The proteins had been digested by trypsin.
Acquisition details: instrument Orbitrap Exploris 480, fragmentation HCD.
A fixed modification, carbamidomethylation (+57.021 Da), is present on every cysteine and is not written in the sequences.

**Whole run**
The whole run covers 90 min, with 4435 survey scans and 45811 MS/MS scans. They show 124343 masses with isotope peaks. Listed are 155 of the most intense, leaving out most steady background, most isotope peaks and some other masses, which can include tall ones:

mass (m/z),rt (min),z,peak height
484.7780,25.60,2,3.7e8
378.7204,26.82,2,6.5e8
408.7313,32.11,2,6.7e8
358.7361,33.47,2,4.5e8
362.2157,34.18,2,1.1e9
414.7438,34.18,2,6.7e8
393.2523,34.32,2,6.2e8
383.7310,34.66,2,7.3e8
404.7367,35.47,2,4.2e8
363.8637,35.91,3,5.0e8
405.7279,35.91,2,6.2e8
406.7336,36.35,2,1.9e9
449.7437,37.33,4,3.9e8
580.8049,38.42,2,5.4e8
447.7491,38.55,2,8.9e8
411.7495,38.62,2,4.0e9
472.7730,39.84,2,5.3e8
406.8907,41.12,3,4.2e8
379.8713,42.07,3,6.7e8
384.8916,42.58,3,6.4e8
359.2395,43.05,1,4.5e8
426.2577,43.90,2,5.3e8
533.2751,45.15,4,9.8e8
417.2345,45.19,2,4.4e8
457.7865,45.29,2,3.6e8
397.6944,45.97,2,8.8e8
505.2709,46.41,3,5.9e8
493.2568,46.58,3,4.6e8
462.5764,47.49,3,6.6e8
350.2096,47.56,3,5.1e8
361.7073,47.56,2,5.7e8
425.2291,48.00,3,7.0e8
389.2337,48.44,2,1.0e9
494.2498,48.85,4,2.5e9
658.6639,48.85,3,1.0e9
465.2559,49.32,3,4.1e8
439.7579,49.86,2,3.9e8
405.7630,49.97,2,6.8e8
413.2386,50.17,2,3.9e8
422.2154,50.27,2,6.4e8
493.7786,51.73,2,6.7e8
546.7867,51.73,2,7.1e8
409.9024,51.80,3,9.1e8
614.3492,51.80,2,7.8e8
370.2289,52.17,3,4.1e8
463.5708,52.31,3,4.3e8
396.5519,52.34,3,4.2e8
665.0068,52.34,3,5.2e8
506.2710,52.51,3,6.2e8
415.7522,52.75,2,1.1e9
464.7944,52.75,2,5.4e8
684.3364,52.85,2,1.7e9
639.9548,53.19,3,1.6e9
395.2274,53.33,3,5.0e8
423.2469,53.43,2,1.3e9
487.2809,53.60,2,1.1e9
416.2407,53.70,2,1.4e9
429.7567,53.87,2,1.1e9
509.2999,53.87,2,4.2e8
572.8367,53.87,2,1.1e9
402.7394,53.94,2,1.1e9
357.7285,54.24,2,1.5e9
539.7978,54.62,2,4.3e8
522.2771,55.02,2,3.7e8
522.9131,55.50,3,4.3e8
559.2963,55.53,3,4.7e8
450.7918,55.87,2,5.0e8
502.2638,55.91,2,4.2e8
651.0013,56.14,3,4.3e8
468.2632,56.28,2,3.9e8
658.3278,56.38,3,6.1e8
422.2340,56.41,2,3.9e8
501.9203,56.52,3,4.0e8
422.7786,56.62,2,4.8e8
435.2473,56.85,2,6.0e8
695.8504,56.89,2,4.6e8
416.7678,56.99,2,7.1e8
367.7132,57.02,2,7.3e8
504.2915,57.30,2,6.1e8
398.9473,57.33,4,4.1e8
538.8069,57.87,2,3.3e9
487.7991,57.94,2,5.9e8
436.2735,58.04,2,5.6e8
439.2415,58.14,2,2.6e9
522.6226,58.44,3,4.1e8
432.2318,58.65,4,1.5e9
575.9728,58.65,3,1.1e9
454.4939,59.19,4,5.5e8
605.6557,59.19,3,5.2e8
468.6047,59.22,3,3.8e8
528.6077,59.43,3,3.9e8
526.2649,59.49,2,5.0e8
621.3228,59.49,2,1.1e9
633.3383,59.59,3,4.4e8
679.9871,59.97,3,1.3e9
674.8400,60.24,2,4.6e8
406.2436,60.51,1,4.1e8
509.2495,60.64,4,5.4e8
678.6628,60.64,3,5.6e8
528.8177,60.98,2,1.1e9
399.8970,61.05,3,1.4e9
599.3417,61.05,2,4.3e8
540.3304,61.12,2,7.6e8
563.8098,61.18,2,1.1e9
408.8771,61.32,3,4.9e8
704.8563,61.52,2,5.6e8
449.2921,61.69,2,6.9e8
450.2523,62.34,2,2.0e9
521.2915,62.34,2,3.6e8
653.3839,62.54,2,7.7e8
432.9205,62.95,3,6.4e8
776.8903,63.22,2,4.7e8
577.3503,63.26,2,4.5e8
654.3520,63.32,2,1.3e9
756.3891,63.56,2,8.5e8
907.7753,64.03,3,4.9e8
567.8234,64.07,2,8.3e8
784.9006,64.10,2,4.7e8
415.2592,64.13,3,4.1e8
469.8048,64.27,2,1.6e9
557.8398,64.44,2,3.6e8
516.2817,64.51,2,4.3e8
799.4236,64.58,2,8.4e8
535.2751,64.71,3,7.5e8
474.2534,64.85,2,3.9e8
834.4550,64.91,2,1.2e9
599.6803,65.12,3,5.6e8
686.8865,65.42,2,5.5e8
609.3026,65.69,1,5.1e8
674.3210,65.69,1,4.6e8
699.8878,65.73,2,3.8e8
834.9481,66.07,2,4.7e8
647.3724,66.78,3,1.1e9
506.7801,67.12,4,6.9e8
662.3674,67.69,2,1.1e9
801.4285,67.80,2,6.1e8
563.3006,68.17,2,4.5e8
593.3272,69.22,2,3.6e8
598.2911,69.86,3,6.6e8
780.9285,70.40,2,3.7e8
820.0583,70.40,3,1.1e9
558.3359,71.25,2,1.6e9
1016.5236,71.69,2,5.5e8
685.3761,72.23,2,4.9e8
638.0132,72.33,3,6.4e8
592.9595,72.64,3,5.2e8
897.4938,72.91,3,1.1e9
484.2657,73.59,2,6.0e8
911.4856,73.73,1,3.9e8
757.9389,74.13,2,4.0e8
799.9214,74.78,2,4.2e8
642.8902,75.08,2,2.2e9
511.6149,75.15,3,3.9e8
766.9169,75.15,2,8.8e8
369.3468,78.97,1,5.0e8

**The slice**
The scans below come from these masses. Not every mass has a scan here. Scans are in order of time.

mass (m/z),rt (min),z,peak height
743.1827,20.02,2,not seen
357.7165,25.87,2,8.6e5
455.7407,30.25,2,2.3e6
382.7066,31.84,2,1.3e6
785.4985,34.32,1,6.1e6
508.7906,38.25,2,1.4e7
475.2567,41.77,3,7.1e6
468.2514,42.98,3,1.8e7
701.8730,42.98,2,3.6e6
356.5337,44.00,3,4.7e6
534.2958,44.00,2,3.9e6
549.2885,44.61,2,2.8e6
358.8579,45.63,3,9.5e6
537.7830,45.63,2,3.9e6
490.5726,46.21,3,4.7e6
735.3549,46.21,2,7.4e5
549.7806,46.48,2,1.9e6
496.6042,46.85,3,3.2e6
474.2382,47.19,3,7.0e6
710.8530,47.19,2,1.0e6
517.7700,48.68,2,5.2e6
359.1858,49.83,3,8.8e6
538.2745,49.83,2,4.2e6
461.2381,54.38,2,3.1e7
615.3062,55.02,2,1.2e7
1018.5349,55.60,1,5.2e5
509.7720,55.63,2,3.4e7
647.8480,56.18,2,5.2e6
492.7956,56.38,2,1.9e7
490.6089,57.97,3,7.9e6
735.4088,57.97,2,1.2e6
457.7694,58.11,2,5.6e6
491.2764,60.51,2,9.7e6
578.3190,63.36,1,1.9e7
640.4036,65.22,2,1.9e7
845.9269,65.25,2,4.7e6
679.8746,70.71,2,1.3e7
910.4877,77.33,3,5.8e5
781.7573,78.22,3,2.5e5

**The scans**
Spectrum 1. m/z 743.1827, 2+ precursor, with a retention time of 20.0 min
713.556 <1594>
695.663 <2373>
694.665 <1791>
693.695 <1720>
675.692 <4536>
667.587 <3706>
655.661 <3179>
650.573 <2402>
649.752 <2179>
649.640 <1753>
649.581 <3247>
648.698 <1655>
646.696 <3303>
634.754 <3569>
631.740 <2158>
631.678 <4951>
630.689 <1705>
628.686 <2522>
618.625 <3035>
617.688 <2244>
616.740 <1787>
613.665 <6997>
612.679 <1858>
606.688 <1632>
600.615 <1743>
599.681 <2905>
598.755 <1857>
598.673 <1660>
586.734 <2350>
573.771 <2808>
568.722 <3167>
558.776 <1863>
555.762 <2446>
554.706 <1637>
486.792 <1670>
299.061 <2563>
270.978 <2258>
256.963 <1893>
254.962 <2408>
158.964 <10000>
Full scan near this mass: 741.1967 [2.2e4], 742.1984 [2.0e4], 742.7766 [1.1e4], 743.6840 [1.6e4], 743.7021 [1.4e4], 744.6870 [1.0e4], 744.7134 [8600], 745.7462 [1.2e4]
Matches: unidentified

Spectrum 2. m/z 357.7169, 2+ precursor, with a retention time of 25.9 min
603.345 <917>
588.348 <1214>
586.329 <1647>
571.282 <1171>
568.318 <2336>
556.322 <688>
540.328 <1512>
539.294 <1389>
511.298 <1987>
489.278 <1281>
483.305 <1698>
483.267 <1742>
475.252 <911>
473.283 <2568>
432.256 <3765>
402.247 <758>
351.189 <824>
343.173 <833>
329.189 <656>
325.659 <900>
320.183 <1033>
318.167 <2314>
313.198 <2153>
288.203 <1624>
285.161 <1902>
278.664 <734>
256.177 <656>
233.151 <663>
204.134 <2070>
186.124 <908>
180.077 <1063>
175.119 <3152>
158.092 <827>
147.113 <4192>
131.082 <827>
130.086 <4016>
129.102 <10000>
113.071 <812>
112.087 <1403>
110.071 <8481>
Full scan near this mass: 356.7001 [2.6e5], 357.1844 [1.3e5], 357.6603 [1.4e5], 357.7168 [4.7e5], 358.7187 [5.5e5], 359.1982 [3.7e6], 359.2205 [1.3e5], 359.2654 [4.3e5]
Matches:
1) RVGPTGK - firm
Matched peaks: 147.113 y1 | 204.134 y2 | 256.177 b2 | 313.198 b3 | 511.298 b5 | 568.318 b6 | 129.102 y1-H2O | 130.086 y1-NH3 | 186.124 y2-H2O | 483.305 a5 | 540.328 a6 | 112.087 imm. R-NH3

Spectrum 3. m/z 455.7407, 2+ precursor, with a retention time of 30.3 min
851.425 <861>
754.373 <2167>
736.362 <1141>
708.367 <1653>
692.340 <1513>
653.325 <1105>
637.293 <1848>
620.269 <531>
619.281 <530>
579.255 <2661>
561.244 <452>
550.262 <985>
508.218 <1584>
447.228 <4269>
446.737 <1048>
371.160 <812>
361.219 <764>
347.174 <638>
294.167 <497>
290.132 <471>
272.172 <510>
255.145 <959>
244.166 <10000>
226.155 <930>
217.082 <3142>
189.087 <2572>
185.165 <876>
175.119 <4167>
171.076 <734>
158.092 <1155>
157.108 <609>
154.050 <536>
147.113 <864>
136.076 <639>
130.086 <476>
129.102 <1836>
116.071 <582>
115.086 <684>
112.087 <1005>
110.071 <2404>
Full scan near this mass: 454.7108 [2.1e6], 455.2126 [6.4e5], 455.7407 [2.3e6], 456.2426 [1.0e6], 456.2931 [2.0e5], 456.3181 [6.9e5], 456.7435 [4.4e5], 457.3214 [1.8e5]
Matches:
1) RTYESVR - firm
Matched peaks: 175.119 y1 | 361.219 y3 | 653.325 y5 | 754.373 y6 | 550.262 b4 | 637.293 b5 | 736.362 b6 | 157.108 y1-H2O | 158.092 y1-NH3 | 619.281 b5-H2O | 620.269 b5-NH3 | 708.367 a6 | 446.737 precursor-H2O 2+ | 447.228 precursor-NH3 2+ | 112.087 imm. R-NH3 | 136.076 imm. Y

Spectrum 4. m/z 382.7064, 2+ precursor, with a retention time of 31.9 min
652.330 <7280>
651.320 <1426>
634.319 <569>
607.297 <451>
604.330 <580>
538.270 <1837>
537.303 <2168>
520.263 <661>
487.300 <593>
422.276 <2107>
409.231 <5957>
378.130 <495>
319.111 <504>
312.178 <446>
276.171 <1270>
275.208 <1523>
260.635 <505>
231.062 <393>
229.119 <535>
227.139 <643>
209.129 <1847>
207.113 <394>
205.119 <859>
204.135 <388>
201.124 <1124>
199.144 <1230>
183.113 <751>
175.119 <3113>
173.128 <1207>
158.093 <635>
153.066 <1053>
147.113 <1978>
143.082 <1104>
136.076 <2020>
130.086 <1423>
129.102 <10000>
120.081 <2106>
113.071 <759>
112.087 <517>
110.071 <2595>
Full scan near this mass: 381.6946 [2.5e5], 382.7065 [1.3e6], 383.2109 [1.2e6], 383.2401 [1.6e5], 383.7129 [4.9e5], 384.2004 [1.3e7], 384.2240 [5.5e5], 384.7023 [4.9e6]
Matches: unidentified

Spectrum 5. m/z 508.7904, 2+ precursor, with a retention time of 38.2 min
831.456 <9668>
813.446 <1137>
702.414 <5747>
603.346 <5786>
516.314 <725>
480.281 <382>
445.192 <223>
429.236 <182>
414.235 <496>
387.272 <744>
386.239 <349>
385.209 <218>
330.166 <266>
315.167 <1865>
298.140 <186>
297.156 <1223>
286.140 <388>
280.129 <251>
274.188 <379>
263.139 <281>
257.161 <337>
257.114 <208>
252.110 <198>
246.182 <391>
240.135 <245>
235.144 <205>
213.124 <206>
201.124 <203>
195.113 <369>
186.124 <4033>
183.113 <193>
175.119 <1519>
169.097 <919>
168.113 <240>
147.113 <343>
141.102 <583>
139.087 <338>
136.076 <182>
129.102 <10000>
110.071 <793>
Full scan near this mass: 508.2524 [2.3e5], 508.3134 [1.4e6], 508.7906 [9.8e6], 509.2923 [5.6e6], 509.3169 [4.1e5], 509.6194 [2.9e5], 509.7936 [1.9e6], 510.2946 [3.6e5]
Matches:
1) GKEVSEIVR - firm
Matched peaks: 175.119 y1 | 274.188 y2 | 387.272 y3 | 516.314 y4 | 603.346 y5 | 702.414 y6 | 831.456 y7 | 480.281 y8 2+ | 186.124 b2 | 315.167 b3 | 414.235 b4 | 257.161 y2-NH3 | 813.446 y7-H2O | 168.113 b2-H2O | 169.097 b2-NH3 | 297.156 b3-H2O | 298.140 b3-NH3 | 386.239 a4 | 330.166 int. SEI | 429.236 int. VSEI | 445.192 int. EVSE

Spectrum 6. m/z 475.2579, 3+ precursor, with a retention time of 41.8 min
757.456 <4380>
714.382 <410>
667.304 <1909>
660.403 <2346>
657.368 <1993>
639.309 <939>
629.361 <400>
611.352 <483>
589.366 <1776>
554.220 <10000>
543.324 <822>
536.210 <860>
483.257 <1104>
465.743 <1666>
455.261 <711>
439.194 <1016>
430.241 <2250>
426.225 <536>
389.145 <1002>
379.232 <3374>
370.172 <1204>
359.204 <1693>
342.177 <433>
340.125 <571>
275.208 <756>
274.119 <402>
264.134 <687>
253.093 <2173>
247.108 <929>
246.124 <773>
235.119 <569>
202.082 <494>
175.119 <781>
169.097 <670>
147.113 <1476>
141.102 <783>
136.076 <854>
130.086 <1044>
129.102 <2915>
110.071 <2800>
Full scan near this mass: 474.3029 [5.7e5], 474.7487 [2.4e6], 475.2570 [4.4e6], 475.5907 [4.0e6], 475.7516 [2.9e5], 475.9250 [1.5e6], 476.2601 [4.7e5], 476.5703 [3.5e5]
Matches:
1) HDSVDIPASNIKK - firm
Matched peaks: 147.113 y1 | 275.208 y2 | 589.366 y5 | 660.403 y6 | 757.456 y7 | 379.232 y7 2+ | 253.093 b2 | 340.125 b3 | 439.194 b4 | 554.220 b5 | 667.304 b6 | 129.102 y1-H2O | 130.086 y1-NH3 | 536.210 b5-H2O | 639.309 a6 | 141.102 int. PA-CO | 169.097 int. PA | 202.082 int. SN | 370.172 int. PASN | 483.257 int. PASNI | 611.352 int. PASNIK | 110.071 imm. H

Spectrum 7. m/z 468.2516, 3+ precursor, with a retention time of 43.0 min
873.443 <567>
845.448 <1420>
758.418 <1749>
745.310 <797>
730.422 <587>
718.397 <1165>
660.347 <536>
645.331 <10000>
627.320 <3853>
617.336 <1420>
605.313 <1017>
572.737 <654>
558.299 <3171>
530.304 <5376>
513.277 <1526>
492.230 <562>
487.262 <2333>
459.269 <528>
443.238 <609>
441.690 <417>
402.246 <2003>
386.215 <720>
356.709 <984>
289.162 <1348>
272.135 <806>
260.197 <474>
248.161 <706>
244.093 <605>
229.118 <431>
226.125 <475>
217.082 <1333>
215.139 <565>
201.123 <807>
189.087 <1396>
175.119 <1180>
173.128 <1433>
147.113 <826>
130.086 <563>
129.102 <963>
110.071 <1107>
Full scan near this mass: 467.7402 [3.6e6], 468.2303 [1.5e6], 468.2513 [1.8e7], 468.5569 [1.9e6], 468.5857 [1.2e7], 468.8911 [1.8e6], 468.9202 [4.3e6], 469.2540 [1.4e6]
Matches:
1) RAGTTASLDQLNR - firm
Matched peaks: 175.119 y1 | 289.162 y2 | 402.246 y3 | 530.304 y4 | 845.448 y7 | 386.215 b4 | 487.262 b5 | 558.299 b6 | 645.331 b7 | 758.418 b8 | 873.443 b9 | 272.135 y2-NH3 | 513.277 y4-NH3 | 627.320 b7-H2O | 459.269 a5 | 617.336 a7 | 730.422 a8 | 173.128 int. SL-CO | 201.123 int. SL | 229.118 int. LD | 244.093 int. DQ

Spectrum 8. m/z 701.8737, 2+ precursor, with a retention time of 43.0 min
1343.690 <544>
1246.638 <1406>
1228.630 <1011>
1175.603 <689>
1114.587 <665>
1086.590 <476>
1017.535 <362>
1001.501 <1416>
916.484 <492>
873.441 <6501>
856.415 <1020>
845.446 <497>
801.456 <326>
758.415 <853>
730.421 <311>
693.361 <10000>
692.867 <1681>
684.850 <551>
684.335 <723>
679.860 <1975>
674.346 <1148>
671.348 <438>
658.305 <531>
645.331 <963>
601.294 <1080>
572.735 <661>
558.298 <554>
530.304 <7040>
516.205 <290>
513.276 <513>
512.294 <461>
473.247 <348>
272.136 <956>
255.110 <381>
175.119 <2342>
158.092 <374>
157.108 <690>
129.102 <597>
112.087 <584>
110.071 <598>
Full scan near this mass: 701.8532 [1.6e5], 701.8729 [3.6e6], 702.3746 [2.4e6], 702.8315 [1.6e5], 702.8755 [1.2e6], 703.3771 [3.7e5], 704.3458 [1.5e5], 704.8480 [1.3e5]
The same neutral mass as scan 7, in a different charge state and at about the same time. Recurring here: that scan's b6, b7, b8, b9, y1, y4 and y7.
Matches:
1) RAGTTASLDQLNR - firm
Matched peaks: 175.119 y1 | 530.304 y4 | 845.446 y7 | 916.484 y8 | 1017.535 y9 | 1175.603 y11 | 1246.638 y12 | 558.298 b6 | 645.331 b7 | 758.415 b8 | 873.441 b9 | 1001.501 b10 | 1114.587 b11 | 1228.630 b12 | 157.108 y1-H2O | 158.092 y1-NH3 | 272.136 y2-NH3 | 512.294 y4-H2O | 513.276 y4-NH3 | 856.415 b9-NH3 | 730.421 a8 | 1086.590 a11 | 692.867 precursor-H2O 2+ | 693.361 precursor-NH3 2+ | 112.087 imm. R-NH3

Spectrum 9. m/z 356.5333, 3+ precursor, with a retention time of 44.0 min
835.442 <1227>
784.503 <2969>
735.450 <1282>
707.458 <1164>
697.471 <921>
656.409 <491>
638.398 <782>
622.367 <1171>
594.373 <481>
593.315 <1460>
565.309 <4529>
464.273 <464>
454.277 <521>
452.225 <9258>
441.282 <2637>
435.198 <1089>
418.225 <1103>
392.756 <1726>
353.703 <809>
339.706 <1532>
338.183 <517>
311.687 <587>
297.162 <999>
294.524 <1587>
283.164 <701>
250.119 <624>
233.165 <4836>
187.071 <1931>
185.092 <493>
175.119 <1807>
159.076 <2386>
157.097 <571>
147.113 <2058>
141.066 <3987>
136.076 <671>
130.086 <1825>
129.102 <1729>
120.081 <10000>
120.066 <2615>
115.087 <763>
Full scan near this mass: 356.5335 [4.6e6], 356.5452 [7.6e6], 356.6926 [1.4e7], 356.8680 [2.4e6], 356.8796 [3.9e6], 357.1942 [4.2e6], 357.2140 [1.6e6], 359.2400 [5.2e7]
Matches:
1) LGRHEIEIT - good
Matched peaks: 120.066 y1 | 464.273 b4 | 593.315 b5 | 297.162 b5 2+ | 353.703 b6 2+ | 835.442 b7 | 418.225 b7 2+

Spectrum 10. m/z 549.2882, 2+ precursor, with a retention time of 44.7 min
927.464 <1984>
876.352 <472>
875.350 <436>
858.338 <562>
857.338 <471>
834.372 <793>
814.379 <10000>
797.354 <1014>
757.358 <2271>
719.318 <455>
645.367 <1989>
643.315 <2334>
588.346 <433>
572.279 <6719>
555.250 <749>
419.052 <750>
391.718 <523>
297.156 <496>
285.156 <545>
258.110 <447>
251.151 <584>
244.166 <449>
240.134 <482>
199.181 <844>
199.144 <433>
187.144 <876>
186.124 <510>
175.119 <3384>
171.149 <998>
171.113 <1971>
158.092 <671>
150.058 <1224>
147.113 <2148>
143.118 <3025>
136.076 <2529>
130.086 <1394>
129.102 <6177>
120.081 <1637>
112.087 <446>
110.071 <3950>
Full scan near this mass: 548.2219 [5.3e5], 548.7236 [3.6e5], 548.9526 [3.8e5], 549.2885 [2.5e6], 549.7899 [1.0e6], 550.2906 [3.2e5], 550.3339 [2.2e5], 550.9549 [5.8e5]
Matches:
1) GLIGNAPNGER - firm
Matched peaks: 175.119 y1 | 572.279 y5 | 643.315 y6 | 757.358 y7 | 814.379 y8 | 927.464 y9 | 171.113 b2 | 158.092 y1-NH3 | 555.250 y5-NH3 | 797.354 y8-NH3 | 143.118 a2 | 285.156 int. IGN | 112.087 imm. R-NH3

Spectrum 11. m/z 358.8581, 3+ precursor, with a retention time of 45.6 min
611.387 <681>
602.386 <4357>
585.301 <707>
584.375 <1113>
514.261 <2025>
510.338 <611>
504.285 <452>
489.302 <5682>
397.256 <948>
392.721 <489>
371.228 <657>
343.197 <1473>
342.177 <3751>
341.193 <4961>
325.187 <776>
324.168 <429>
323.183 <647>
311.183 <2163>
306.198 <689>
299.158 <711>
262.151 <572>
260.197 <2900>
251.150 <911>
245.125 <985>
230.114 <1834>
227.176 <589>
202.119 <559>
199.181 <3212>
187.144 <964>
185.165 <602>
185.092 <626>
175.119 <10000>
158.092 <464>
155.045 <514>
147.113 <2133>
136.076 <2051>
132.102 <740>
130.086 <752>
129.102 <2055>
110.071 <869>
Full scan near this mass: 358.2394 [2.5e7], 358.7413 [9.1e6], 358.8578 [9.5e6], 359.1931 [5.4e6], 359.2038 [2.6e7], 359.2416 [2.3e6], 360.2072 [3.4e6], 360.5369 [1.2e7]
Matches:
1) NGEYTIHIK - firm
Matched peaks: 147.113 y1 | 260.197 y2 | 397.256 y3 | 510.338 y4 | 611.387 y5 | 306.198 y5 2+ | 129.102 y1-H2O | 130.086 y1-NH3 | 155.045 b2-NH3 | 110.071 imm. H | 136.076 imm. Y

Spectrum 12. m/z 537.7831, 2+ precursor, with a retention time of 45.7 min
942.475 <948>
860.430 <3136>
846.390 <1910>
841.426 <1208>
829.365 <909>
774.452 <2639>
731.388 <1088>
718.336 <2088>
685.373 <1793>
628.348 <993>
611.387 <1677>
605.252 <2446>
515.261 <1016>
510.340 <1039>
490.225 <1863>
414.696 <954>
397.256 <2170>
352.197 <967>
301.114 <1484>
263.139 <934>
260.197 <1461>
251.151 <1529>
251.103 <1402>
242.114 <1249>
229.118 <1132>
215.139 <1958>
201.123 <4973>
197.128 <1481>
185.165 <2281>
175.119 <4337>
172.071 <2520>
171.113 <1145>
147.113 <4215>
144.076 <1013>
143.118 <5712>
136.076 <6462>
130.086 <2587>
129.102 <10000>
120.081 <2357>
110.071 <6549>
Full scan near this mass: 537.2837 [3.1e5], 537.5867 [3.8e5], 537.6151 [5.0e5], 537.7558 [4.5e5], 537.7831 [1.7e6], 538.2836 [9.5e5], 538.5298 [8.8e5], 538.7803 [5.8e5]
The same neutral mass as scan 11, in a different charge state and at about the same time. The peaks in common include scan 11's y1, y2, y3, y4 and y5.
Matches:
1) NGEYTIHIK - firm
Matched peaks: 147.113 y1 | 260.197 y2 | 397.256 y3 | 510.340 y4 | 611.387 y5 | 774.452 y6 | 172.071 b2 | 301.114 b3 | 129.102 y1-H2O | 130.086 y1-NH3 | 144.076 a2 | 352.197 int. TIH | 515.261 int. YTIH | 110.071 imm. H | 136.076 imm. Y

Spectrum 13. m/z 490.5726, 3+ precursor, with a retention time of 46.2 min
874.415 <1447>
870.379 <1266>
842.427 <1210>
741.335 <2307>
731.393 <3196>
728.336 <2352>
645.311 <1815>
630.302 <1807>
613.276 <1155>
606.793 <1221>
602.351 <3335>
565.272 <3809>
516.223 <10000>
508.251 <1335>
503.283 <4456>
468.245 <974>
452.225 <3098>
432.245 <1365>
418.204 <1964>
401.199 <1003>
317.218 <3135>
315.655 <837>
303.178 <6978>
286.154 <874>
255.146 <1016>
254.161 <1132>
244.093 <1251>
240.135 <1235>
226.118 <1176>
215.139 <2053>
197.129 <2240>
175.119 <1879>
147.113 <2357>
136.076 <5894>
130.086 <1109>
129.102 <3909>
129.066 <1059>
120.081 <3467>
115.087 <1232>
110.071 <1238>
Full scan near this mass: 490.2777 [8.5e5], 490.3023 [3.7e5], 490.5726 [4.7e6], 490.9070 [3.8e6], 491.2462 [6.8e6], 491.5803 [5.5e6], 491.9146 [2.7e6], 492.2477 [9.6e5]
Matches:
1) EKIDQQYFDQR - firm
Matched peaks: 175.119 y1 | 303.178 y2 | 418.204 y3 | 565.272 y4 | 728.336 y5 | 286.154 y2-NH3 | 240.135 b2-H2O | 468.245 b4-H2O | 120.081 imm. F | 136.076 imm. Y
Probable second peptide in the scan: RPM(+15.99)DPQEVADGLK/3 at m/z 491.25, with 147.113 y1 | 254.161 b2 | 317.218 y3 | 401.199 b3 | 432.245 y4 | 503.283 y5 | 516.223 b4 | 602.351 y6 | 613.276 b5 | 731.393 y7 | 741.335 b6 | 870.379 b7

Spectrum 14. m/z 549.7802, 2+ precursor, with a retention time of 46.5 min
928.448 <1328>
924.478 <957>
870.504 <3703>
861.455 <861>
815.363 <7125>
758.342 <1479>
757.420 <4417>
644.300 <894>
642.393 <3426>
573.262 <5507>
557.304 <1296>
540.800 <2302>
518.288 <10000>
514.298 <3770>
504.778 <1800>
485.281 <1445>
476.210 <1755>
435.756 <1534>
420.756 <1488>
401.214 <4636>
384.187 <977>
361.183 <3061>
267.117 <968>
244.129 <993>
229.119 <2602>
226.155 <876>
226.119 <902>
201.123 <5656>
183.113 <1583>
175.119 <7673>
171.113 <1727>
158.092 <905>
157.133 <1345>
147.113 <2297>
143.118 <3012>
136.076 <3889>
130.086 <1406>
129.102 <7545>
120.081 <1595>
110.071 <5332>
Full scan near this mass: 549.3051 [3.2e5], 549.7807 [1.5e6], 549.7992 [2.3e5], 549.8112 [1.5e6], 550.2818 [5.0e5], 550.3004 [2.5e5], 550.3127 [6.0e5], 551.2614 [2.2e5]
Compared with scan 10, the neutral mass is about 0.98 Da heavier. Recurring here: scan 10's b2 and y1. Moved by the same mass: that scan's y5 to 573.262, y6 to 644.300, y7 to 758.342, y8 to 815.363, y9 to 928.448.
Matches:
1) GLIGNAPN(+0.98)GER - firm
Matched peaks: 175.119 y1 | 361.183 y3 | 476.210 y4 | 573.262 y5 | 644.300 y6 | 758.342 y7 | 815.363 y8 | 928.448 y9 | 171.113 b2 | 158.092 y1-NH3 | 143.118 a2

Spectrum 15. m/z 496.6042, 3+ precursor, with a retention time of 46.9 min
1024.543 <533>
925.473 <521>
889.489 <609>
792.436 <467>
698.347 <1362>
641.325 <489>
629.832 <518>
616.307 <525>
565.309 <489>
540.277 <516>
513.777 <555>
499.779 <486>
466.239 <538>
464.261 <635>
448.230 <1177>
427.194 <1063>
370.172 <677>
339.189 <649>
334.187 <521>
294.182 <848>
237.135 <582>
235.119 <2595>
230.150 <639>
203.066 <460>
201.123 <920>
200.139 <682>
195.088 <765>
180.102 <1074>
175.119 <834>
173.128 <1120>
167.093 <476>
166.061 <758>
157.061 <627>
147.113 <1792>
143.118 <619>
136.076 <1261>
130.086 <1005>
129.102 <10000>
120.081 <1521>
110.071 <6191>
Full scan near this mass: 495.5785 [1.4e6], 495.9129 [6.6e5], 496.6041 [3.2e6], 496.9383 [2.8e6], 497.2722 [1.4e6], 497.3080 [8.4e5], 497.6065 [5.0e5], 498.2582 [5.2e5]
Matches:
1) TKPHVNIGTIGHVD - firm
Matched peaks: 370.172 y3 | 427.194 y4 | 540.277 y5 | 641.325 y6 | 698.347 y7 | 925.473 y9 | 1024.543 y10 | 629.832 y12 2+ | 230.150 b2 | 464.261 b4 | 339.189 b6 2+ | 334.187 int. PHV | 448.230 int. PHVN | 110.071 imm. H

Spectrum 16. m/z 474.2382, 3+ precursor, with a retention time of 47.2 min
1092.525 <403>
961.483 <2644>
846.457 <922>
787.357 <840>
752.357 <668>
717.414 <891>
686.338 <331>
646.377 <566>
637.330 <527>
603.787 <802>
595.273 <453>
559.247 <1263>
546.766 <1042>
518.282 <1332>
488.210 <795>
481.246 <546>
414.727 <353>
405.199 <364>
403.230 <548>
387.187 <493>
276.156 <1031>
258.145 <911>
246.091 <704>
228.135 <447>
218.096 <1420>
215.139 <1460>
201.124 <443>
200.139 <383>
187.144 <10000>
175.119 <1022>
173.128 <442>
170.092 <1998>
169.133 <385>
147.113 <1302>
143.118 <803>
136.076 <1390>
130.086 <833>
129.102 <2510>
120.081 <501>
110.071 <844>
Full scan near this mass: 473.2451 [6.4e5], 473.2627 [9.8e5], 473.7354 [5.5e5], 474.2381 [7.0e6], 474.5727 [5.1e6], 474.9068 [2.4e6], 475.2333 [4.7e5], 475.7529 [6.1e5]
Matches:
1) TLNMDEAKLEEK - firm
Matched peaks: 147.113 y1 | 276.156 y2 | 405.199 y3 | 518.282 y4 | 646.377 y5 | 717.414 y6 | 846.457 y7 | 961.483 y8 | 481.246 y8 2+ | 1092.525 y9 | 546.766 y9 2+ | 603.787 y10 2+ | 215.139 b2 | 129.102 y1-H2O | 130.086 y1-NH3 | 258.145 y2-H2O | 387.187 y3-H2O | 414.727 y7-H2O 2+ | 595.273 y10-NH3 2+ | 187.144 a2 | 200.139 int. AK | 218.096 int. NM-CO | 228.135 int. LN | 246.091 int. NM
Probable second peptide in the scan: SREDAIDYAVER/3 at m/z 475.23, with 175.119 y1 | 403.230 y3 | 488.210 b4 | 559.247 b5 | 637.330 y5 | 752.357 y6 | 787.357 b7

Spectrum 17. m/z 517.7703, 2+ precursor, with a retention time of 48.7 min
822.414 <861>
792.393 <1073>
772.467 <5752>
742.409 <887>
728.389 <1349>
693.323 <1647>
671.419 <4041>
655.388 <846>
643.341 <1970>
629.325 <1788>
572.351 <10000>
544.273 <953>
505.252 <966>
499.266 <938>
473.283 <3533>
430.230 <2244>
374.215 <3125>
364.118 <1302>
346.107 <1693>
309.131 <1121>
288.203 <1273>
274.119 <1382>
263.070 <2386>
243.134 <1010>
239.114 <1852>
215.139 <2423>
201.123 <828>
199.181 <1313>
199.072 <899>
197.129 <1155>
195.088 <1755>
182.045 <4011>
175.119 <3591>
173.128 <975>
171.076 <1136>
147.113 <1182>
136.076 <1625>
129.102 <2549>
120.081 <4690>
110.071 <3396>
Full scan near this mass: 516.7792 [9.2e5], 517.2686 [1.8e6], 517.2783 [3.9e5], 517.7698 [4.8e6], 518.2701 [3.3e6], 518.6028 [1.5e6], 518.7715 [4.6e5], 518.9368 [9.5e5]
Matches:
1) DM(+15.99)TVGQVLR - firm
Matched peaks: 175.119 y1 | 288.203 y2 | 572.351 y5 | 671.419 y6 | 772.467 y7 | 263.070 b2 | 364.118 b3 | 199.072 b2-CH4SO | 346.107 b3-H2O

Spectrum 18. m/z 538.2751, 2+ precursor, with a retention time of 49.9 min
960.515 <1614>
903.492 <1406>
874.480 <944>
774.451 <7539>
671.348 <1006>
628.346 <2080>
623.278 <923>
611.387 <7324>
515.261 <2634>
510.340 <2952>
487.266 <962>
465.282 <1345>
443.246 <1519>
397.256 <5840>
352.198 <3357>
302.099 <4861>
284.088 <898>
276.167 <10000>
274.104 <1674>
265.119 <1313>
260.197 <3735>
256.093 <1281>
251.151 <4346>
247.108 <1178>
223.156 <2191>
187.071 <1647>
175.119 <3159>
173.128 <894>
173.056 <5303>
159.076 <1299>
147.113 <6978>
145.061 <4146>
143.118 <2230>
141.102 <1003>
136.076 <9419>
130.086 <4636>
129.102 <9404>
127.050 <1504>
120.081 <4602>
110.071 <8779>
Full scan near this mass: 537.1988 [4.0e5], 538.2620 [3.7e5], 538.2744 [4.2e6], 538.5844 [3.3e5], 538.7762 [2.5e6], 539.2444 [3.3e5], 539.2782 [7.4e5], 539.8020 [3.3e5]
Relative to scan 11, the neutral mass is about 0.98 Da heavier. Shared peaks include scan 11's y1, y2, y3, y4 and y5.
Matches:
1) N(+0.98)GEYTIHIK - firm
Matched peaks: 147.113 y1 | 260.197 y2 | 397.256 y3 | 510.340 y4 | 611.387 y5 | 774.451 y6 | 903.492 y7 | 960.515 y8 | 173.056 b2 | 302.099 b3 | 129.102 y1-H2O | 130.086 y1-NH3 | 443.246 y7-H2O 2+ | 284.088 b3-H2O | 145.061 a2 | 274.104 a3 | 159.076 int. GE-CO | 187.071 int. GE | 223.156 int. IH-CO | 247.108 int. YT-H2O | 251.151 int. IH | 265.119 int. YT | 352.198 int. TIH | 465.282 int. TIHI | 515.261 int. YTIH | 110.071 imm. H | 136.076 imm. Y

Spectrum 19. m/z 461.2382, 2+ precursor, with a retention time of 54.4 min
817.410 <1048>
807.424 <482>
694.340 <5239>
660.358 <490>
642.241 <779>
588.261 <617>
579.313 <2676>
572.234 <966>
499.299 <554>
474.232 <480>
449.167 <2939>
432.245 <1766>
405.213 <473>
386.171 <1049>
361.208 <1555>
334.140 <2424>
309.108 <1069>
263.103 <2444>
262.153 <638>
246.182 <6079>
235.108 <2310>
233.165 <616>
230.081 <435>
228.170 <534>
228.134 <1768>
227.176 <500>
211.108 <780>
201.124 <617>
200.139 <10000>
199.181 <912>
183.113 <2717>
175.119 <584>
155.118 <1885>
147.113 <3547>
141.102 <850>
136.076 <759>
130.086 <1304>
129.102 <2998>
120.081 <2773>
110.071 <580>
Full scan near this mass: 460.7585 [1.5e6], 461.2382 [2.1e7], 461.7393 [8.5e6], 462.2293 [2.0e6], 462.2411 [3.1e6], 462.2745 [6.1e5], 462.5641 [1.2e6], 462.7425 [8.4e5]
Matches:
1) NLDFADVK - firm
Matched peaks: 147.113 y1 | 246.182 y2 | 361.208 y3 | 432.245 y4 | 579.313 y5 | 694.340 y6 | 807.424 y7 | 228.134 b2 | 129.102 y1-H2O | 130.086 y1-NH3 | 228.170 y2-H2O | 211.108 b2-NH3 | 200.139 a2 | 235.108 int. DF-CO | 263.103 int. DF | 334.140 int. DFA | 449.167 int. DFAD | 120.081 imm. F

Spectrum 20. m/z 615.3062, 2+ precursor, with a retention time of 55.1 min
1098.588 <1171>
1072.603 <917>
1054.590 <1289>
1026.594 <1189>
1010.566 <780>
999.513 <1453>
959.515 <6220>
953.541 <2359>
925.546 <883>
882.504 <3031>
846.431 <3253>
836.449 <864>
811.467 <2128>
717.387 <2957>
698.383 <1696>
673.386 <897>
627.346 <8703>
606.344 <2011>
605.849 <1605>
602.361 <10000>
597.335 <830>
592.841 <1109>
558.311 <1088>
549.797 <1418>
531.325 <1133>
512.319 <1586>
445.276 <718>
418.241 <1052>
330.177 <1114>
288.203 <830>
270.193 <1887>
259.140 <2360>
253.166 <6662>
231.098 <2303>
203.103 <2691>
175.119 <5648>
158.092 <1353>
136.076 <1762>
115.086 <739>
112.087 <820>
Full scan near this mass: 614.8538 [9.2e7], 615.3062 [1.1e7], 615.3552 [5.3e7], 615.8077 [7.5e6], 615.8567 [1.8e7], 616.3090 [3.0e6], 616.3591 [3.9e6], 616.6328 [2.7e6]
Matches:
1) TEYYDLGLQK - good
Matched peaks: 445.276 y4 | 673.386 y6 | 836.449 y7 | 999.513 y8 | 231.098 b2 | 203.103 a2 | 136.076 imm. Y
Probable second peptide in the scan: LRIEDALAATR/2 at m/z 614.85, with 175.119 y1 | 270.193 b2 | 418.241 y4 | 512.319 b4 | 531.325 y5 | 602.361 y6 | 627.346 b5 | 698.383 b6 | 717.387 y7 | 811.467 b7 | 846.431 y8 | 882.504 b8 | 953.541 b9 | 959.515 y9 | 1054.590 b10

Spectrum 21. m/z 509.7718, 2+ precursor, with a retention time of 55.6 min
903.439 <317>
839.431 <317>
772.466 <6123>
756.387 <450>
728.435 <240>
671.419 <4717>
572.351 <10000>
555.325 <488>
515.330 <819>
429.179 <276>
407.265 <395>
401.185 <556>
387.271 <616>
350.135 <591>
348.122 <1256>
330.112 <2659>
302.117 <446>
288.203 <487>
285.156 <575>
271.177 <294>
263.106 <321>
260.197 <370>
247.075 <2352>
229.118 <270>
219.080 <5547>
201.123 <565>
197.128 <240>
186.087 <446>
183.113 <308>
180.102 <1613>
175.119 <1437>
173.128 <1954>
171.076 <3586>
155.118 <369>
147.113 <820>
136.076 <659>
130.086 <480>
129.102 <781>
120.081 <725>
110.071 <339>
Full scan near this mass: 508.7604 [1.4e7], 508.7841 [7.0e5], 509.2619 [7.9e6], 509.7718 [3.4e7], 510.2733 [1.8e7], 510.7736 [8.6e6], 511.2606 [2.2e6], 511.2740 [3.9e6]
Against scan 17, this peptide measures about 16.00 Da lighter. Recurring here: that scan's y1, y2, y5, y6 and y7. Moved by the same mass: that scan's b2 to 247.075, b3 to 348.122.
Matches:
1) DMTVGQVLR - firm
Matched peaks: 175.119 y1 | 288.203 y2 | 387.271 y3 | 515.330 y4 | 572.351 y5 | 671.419 y6 | 772.466 y7 | 247.075 b2 | 348.122 b3 | 271.177 y2-NH3 | 555.325 y5-NH3 | 330.112 b3-H2O | 429.179 b4-H2O | 219.080 a2 | 173.128 int. TV-CO | 183.113 int. TV-H2O | 186.087 int. GQ | 201.123 int. TV | 285.156 int. VGQ

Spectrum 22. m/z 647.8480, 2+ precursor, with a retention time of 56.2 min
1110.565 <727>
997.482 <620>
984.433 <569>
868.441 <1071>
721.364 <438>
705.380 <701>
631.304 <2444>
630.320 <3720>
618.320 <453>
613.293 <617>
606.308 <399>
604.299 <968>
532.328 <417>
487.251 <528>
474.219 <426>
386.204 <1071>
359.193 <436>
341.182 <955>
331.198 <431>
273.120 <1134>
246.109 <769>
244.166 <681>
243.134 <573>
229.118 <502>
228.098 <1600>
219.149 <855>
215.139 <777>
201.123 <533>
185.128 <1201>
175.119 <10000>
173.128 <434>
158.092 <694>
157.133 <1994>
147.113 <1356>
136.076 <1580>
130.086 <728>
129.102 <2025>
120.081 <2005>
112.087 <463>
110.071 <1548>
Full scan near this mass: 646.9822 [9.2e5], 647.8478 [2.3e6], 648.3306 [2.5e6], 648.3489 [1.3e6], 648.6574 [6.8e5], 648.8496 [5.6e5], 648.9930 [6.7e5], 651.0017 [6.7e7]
Matches:
1) AILEYTGVSDVK - good
Matched peaks: 147.113 y1 | 705.380 y7 | 868.441 y8 | 997.482 y9 | 1110.565 y10 | 185.128 b2 | 129.102 y1-H2O | 130.086 y1-NH3 | 157.133 a2 | 136.076 imm. Y

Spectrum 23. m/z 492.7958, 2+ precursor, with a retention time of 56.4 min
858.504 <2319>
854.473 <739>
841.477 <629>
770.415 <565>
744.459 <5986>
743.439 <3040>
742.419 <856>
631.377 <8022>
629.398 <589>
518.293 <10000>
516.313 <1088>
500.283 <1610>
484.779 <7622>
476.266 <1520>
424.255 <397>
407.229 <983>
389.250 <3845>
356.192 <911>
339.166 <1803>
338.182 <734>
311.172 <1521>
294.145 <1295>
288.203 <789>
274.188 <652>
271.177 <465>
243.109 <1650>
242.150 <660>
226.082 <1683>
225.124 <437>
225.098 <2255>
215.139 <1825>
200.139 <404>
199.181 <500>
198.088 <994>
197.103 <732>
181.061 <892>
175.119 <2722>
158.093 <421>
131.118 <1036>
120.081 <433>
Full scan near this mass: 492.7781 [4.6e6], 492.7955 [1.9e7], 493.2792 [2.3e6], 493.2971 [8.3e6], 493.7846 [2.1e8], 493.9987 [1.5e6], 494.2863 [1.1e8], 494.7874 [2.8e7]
Matches:
1) LQNILEVR - firm
Matched peaks: 175.119 y1 | 274.188 y2 | 516.313 y4 | 629.398 y5 | 743.439 y6 | 242.150 b2 | 356.192 b3 | 158.093 y1-NH3 | 854.473 y7-NH3 | 225.124 b2-NH3 | 338.182 b3-H2O | 339.166 b3-NH3

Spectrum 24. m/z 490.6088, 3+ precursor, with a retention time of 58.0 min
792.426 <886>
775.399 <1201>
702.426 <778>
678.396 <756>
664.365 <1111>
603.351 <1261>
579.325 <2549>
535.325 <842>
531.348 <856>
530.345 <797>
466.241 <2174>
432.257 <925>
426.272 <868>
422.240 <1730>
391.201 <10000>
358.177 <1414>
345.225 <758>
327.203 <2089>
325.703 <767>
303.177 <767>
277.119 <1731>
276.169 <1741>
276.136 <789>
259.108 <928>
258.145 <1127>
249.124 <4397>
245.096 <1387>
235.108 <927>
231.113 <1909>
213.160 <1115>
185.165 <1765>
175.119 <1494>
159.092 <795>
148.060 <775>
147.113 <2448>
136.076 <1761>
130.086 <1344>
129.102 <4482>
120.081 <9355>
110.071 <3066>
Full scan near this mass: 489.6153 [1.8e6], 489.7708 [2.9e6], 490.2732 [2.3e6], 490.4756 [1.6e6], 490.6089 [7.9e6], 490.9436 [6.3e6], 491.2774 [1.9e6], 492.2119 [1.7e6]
Matches:
1) LSHQLVQEIFQK - firm
Matched peaks: 147.113 y1 | 422.240 y3 | 535.325 y4 | 664.365 y5 | 792.426 y6 | 466.241 b4 | 579.325 b5 | 678.396 b6 | 129.102 y1-H2O | 130.086 y1-NH3 | 258.145 y2-NH3 | 775.399 y6-NH3 | 110.071 imm. H | 120.081 imm. F

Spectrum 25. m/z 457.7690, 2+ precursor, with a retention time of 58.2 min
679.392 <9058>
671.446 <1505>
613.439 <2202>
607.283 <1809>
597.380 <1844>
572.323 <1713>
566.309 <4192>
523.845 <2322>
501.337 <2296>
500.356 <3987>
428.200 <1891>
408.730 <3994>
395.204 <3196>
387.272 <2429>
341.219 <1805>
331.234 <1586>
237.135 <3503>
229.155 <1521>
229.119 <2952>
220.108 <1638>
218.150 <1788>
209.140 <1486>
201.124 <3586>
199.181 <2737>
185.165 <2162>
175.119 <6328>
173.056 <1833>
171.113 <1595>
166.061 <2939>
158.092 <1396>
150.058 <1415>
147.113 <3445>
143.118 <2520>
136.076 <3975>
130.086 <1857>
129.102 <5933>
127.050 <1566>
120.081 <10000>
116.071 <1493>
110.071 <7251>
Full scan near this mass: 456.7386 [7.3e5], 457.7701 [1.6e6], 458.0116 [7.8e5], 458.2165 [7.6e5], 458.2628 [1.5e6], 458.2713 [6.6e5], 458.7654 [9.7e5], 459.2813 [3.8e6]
Matches:
1) GDELLLVR - firm
Matched peaks: 175.119 y1 | 387.272 y3 | 500.356 y4 | 613.439 y5 | 173.056 b2 | 158.092 y1-NH3

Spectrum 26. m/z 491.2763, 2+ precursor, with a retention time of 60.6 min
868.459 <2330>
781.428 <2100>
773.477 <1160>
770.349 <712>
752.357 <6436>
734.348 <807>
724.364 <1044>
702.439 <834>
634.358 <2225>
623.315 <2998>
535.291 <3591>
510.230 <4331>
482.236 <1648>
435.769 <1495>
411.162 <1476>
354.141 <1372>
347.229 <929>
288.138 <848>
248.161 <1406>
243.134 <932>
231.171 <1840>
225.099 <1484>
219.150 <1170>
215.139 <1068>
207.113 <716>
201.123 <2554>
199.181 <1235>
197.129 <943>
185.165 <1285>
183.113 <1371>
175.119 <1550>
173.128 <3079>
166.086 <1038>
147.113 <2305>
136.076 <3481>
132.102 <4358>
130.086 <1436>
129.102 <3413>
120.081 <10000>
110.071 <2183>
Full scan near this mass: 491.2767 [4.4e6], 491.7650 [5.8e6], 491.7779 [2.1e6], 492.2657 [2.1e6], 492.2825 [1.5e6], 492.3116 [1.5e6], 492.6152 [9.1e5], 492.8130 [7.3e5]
Matches:
1) LSFVGMVTK - firm
Matched peaks: 147.113 y1 | 248.161 y2 | 347.229 y3 | 535.291 y5 | 634.358 y6 | 781.428 y7 | 868.459 y8 | 201.123 b2 | 129.102 y1-H2O | 130.086 y1-NH3 | 183.113 b2-H2O | 173.128 a2 | 288.138 int. VGM | 120.081 imm. F

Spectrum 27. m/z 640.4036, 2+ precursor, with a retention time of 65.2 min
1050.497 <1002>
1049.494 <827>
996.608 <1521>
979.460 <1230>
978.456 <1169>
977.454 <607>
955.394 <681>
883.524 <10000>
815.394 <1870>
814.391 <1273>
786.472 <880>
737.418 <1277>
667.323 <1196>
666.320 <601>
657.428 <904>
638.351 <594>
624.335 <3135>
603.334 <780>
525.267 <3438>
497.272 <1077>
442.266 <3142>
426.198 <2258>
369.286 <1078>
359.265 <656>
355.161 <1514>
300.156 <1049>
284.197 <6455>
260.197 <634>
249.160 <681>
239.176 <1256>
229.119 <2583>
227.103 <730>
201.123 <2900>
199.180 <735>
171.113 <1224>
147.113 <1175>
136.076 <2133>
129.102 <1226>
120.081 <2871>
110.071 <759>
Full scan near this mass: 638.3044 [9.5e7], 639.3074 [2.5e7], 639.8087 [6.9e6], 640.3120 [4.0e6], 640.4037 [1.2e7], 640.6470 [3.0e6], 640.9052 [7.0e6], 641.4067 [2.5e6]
Matches:
1) LGILPEQAVVIK - firm
Matched peaks: 147.113 y1 | 260.197 y2 | 359.265 y3 | 657.428 y6 | 786.472 y7 | 883.524 y8 | 442.266 y8 2+ | 996.608 y9 | 171.113 b2 | 284.197 b3 | 129.102 y1-H2O | 355.161 int. PEQ | 426.198 int. PEQA | 525.267 int. PEQAV | 624.335 int. PEQAVV

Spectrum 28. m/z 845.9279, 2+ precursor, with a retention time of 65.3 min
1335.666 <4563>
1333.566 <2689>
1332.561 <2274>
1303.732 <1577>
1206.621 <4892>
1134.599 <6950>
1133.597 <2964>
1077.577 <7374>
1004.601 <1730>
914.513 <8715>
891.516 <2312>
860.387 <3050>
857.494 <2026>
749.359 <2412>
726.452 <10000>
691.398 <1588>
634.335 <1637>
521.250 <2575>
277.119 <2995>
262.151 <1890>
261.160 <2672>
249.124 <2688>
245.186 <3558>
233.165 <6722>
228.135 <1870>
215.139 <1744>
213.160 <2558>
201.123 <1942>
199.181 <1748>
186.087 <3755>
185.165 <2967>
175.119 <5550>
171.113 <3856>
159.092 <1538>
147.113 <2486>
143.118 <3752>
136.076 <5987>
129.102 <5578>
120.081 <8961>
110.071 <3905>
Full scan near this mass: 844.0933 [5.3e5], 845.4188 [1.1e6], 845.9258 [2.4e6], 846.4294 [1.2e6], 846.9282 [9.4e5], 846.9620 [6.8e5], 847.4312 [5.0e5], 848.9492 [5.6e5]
Matches:
1) GLGQEEYGMPIEIVR - firm
Matched peaks: 175.119 y1 | 726.452 y6 | 857.494 y7 | 914.513 y8 | 1077.577 y9 | 1206.621 y10 | 1335.666 y11 | 171.113 b2 | 228.135 b3 | 143.118 a2 | 136.076 imm. Y

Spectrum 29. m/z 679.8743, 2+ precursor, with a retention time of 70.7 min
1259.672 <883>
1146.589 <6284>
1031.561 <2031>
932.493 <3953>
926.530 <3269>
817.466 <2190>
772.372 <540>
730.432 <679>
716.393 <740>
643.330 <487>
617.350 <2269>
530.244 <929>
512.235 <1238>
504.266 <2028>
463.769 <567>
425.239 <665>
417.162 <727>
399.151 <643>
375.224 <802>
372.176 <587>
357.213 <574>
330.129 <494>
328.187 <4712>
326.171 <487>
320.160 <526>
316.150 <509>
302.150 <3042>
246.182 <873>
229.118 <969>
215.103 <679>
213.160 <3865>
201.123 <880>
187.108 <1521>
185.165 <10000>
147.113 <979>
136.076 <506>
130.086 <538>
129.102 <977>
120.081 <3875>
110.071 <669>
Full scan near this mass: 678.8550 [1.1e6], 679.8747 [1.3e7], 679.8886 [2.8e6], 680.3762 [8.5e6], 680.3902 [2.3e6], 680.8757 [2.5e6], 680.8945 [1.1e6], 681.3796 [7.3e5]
Matches:
1) VLDVDSIIEEVK - firm
Matched peaks: 147.113 y1 | 246.182 y2 | 375.224 y3 | 504.266 y4 | 617.350 y5 | 730.432 y6 | 817.466 y7 | 932.493 y8 | 1031.561 y9 | 1146.589 y10 | 1259.672 y11 | 213.160 b2 | 328.187 b3 | 129.102 y1-H2O | 130.086 y1-NH3 | 357.213 y3-H2O | 185.165 a2 | 187.108 int. DV-CO | 201.123 int. SI | 215.103 int. DV | 229.118 int. LD | 316.150 int. DSI | 330.129 int. DVD | 372.176 int. IEE | 417.162 int. DVDS

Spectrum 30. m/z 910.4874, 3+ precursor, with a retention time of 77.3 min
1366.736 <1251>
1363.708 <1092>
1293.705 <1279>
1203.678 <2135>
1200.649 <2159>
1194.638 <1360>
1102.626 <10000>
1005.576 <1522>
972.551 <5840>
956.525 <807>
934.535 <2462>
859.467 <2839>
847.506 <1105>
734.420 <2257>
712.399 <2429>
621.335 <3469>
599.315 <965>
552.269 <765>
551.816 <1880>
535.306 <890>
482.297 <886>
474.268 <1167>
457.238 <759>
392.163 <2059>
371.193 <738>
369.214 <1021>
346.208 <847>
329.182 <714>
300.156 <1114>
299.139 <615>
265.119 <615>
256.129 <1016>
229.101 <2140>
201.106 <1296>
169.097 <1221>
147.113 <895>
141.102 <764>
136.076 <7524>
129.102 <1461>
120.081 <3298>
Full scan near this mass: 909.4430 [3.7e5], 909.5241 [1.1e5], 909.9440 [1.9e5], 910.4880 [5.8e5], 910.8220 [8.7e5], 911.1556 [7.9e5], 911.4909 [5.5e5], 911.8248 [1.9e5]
Matches:
1) KNGADLIFLPMYYTPASLIFQQAK - firm
Matched peaks: 147.113 y1 | 346.208 y3 | 474.268 y4 | 621.335 y5 | 734.420 y6 | 847.506 y7 | 934.535 y8 | 1005.576 y9 | 1102.626 y10 | 551.816 y10 2+ | 1203.678 y11 | 1366.736 y12 | 599.315 b6 | 712.399 b7 | 859.467 b8 | 972.551 b9 | 535.306 b10 2+ | 1200.649 b11 | 1363.708 b12 | 129.102 y1-H2O | 329.182 y3-NH3 | 457.238 y4-NH3 | 141.102 int. PA-CO | 169.097 int. PA | 201.106 int. PM-CO | 229.101 int. PM | 256.129 int. PAS | 265.119 int. YT | 300.156 int. ADL | 369.214 int. PASL | 392.163 int. PMY | 482.297 int. PASLI | 120.081 imm. F | 136.076 imm. Y

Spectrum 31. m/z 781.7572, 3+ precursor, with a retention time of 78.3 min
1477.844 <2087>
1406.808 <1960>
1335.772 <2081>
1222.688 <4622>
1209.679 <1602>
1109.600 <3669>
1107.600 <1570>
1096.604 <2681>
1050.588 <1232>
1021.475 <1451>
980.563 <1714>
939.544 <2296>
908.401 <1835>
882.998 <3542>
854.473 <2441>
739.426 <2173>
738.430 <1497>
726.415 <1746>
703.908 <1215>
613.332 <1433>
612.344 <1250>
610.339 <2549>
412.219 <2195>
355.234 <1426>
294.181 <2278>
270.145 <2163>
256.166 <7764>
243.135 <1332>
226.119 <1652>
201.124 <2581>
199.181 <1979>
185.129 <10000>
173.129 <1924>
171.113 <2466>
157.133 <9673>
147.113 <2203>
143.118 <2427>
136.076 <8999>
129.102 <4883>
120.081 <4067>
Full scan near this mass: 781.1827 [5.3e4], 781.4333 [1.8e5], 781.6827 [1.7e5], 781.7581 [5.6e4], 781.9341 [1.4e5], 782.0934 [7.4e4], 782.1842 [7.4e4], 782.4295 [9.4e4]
Matches:
1) RDIDIIQLELILADMESVEK - good
Matched peaks: 147.113 y1 | 908.401 y8 | 1021.475 y9 | 613.332 b5 | 726.415 b6 | 854.473 b7 | 1096.604 b9 | 1209.679 b10 | 129.102 y1-H2O
Probable second peptide in the scan: AIAVGSPTVNNGYLSSIAAILEEIKGMKFK/4 at m/z 781.18, with 185.129 b2 | 256.166 b3 | 294.181 y2 | 355.234 b4 | 610.339 y5 | 738.430 y6 | 980.563 y8 | 1109.600 y9 | 1222.688 y10 | 1335.772 y11 | 1406.808 y12 | 1477.844 y13

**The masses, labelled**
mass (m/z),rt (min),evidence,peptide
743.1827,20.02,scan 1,unlabelled
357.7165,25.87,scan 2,RVGPTGK
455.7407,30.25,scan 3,RTYESVR
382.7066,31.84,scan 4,unlabelled
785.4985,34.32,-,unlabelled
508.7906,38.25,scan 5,GKEVSEIVR
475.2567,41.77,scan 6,HDSVDIPASNIKK
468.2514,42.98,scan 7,RAGTTASLDQLNR
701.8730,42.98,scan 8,RAGTTASLDQLNR
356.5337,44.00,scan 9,LGRHEIEIT
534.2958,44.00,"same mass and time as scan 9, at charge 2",LGRHEIEIT
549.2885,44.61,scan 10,GLIGNAPNGER
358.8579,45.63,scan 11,NGEYTIHIK
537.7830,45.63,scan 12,NGEYTIHIK
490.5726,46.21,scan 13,EKIDQQYFDQR
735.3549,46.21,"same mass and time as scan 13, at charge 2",EKIDQQYFDQR
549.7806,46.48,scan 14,GLIGNAPN(+0.98)GER
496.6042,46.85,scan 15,TKPHVNIGTIGHVD
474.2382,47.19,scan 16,TLNMDEAKLEEK
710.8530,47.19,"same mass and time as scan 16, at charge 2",TLNMDEAKLEEK
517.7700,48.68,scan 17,DM(+15.99)TVGQVLR
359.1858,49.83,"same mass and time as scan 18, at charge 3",N(+0.98)GEYTIHIK
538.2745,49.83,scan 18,N(+0.98)GEYTIHIK
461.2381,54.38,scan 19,NLDFADVK
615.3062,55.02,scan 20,TEYYDLGLQK
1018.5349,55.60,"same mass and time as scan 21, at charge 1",DMTVGQVLR
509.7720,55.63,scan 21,DMTVGQVLR
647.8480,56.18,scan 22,AILEYTGVSDVK
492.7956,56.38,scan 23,LQNILEVR
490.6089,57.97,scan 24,LSHQLVQEIFQK
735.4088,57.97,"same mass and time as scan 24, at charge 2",LSHQLVQEIFQK
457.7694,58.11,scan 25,GDELLLVR
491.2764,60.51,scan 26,LSFVGMVTK
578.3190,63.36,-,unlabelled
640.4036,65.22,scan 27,LGILPEQAVVIK
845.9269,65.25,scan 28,GLGQEEYGMPIEIVR
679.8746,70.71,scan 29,VLDVDSIIEEVK
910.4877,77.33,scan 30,KNGADLIFLPMYYTPASLIFQQAK
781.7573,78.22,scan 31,RDIDIIQLELILADMESVEK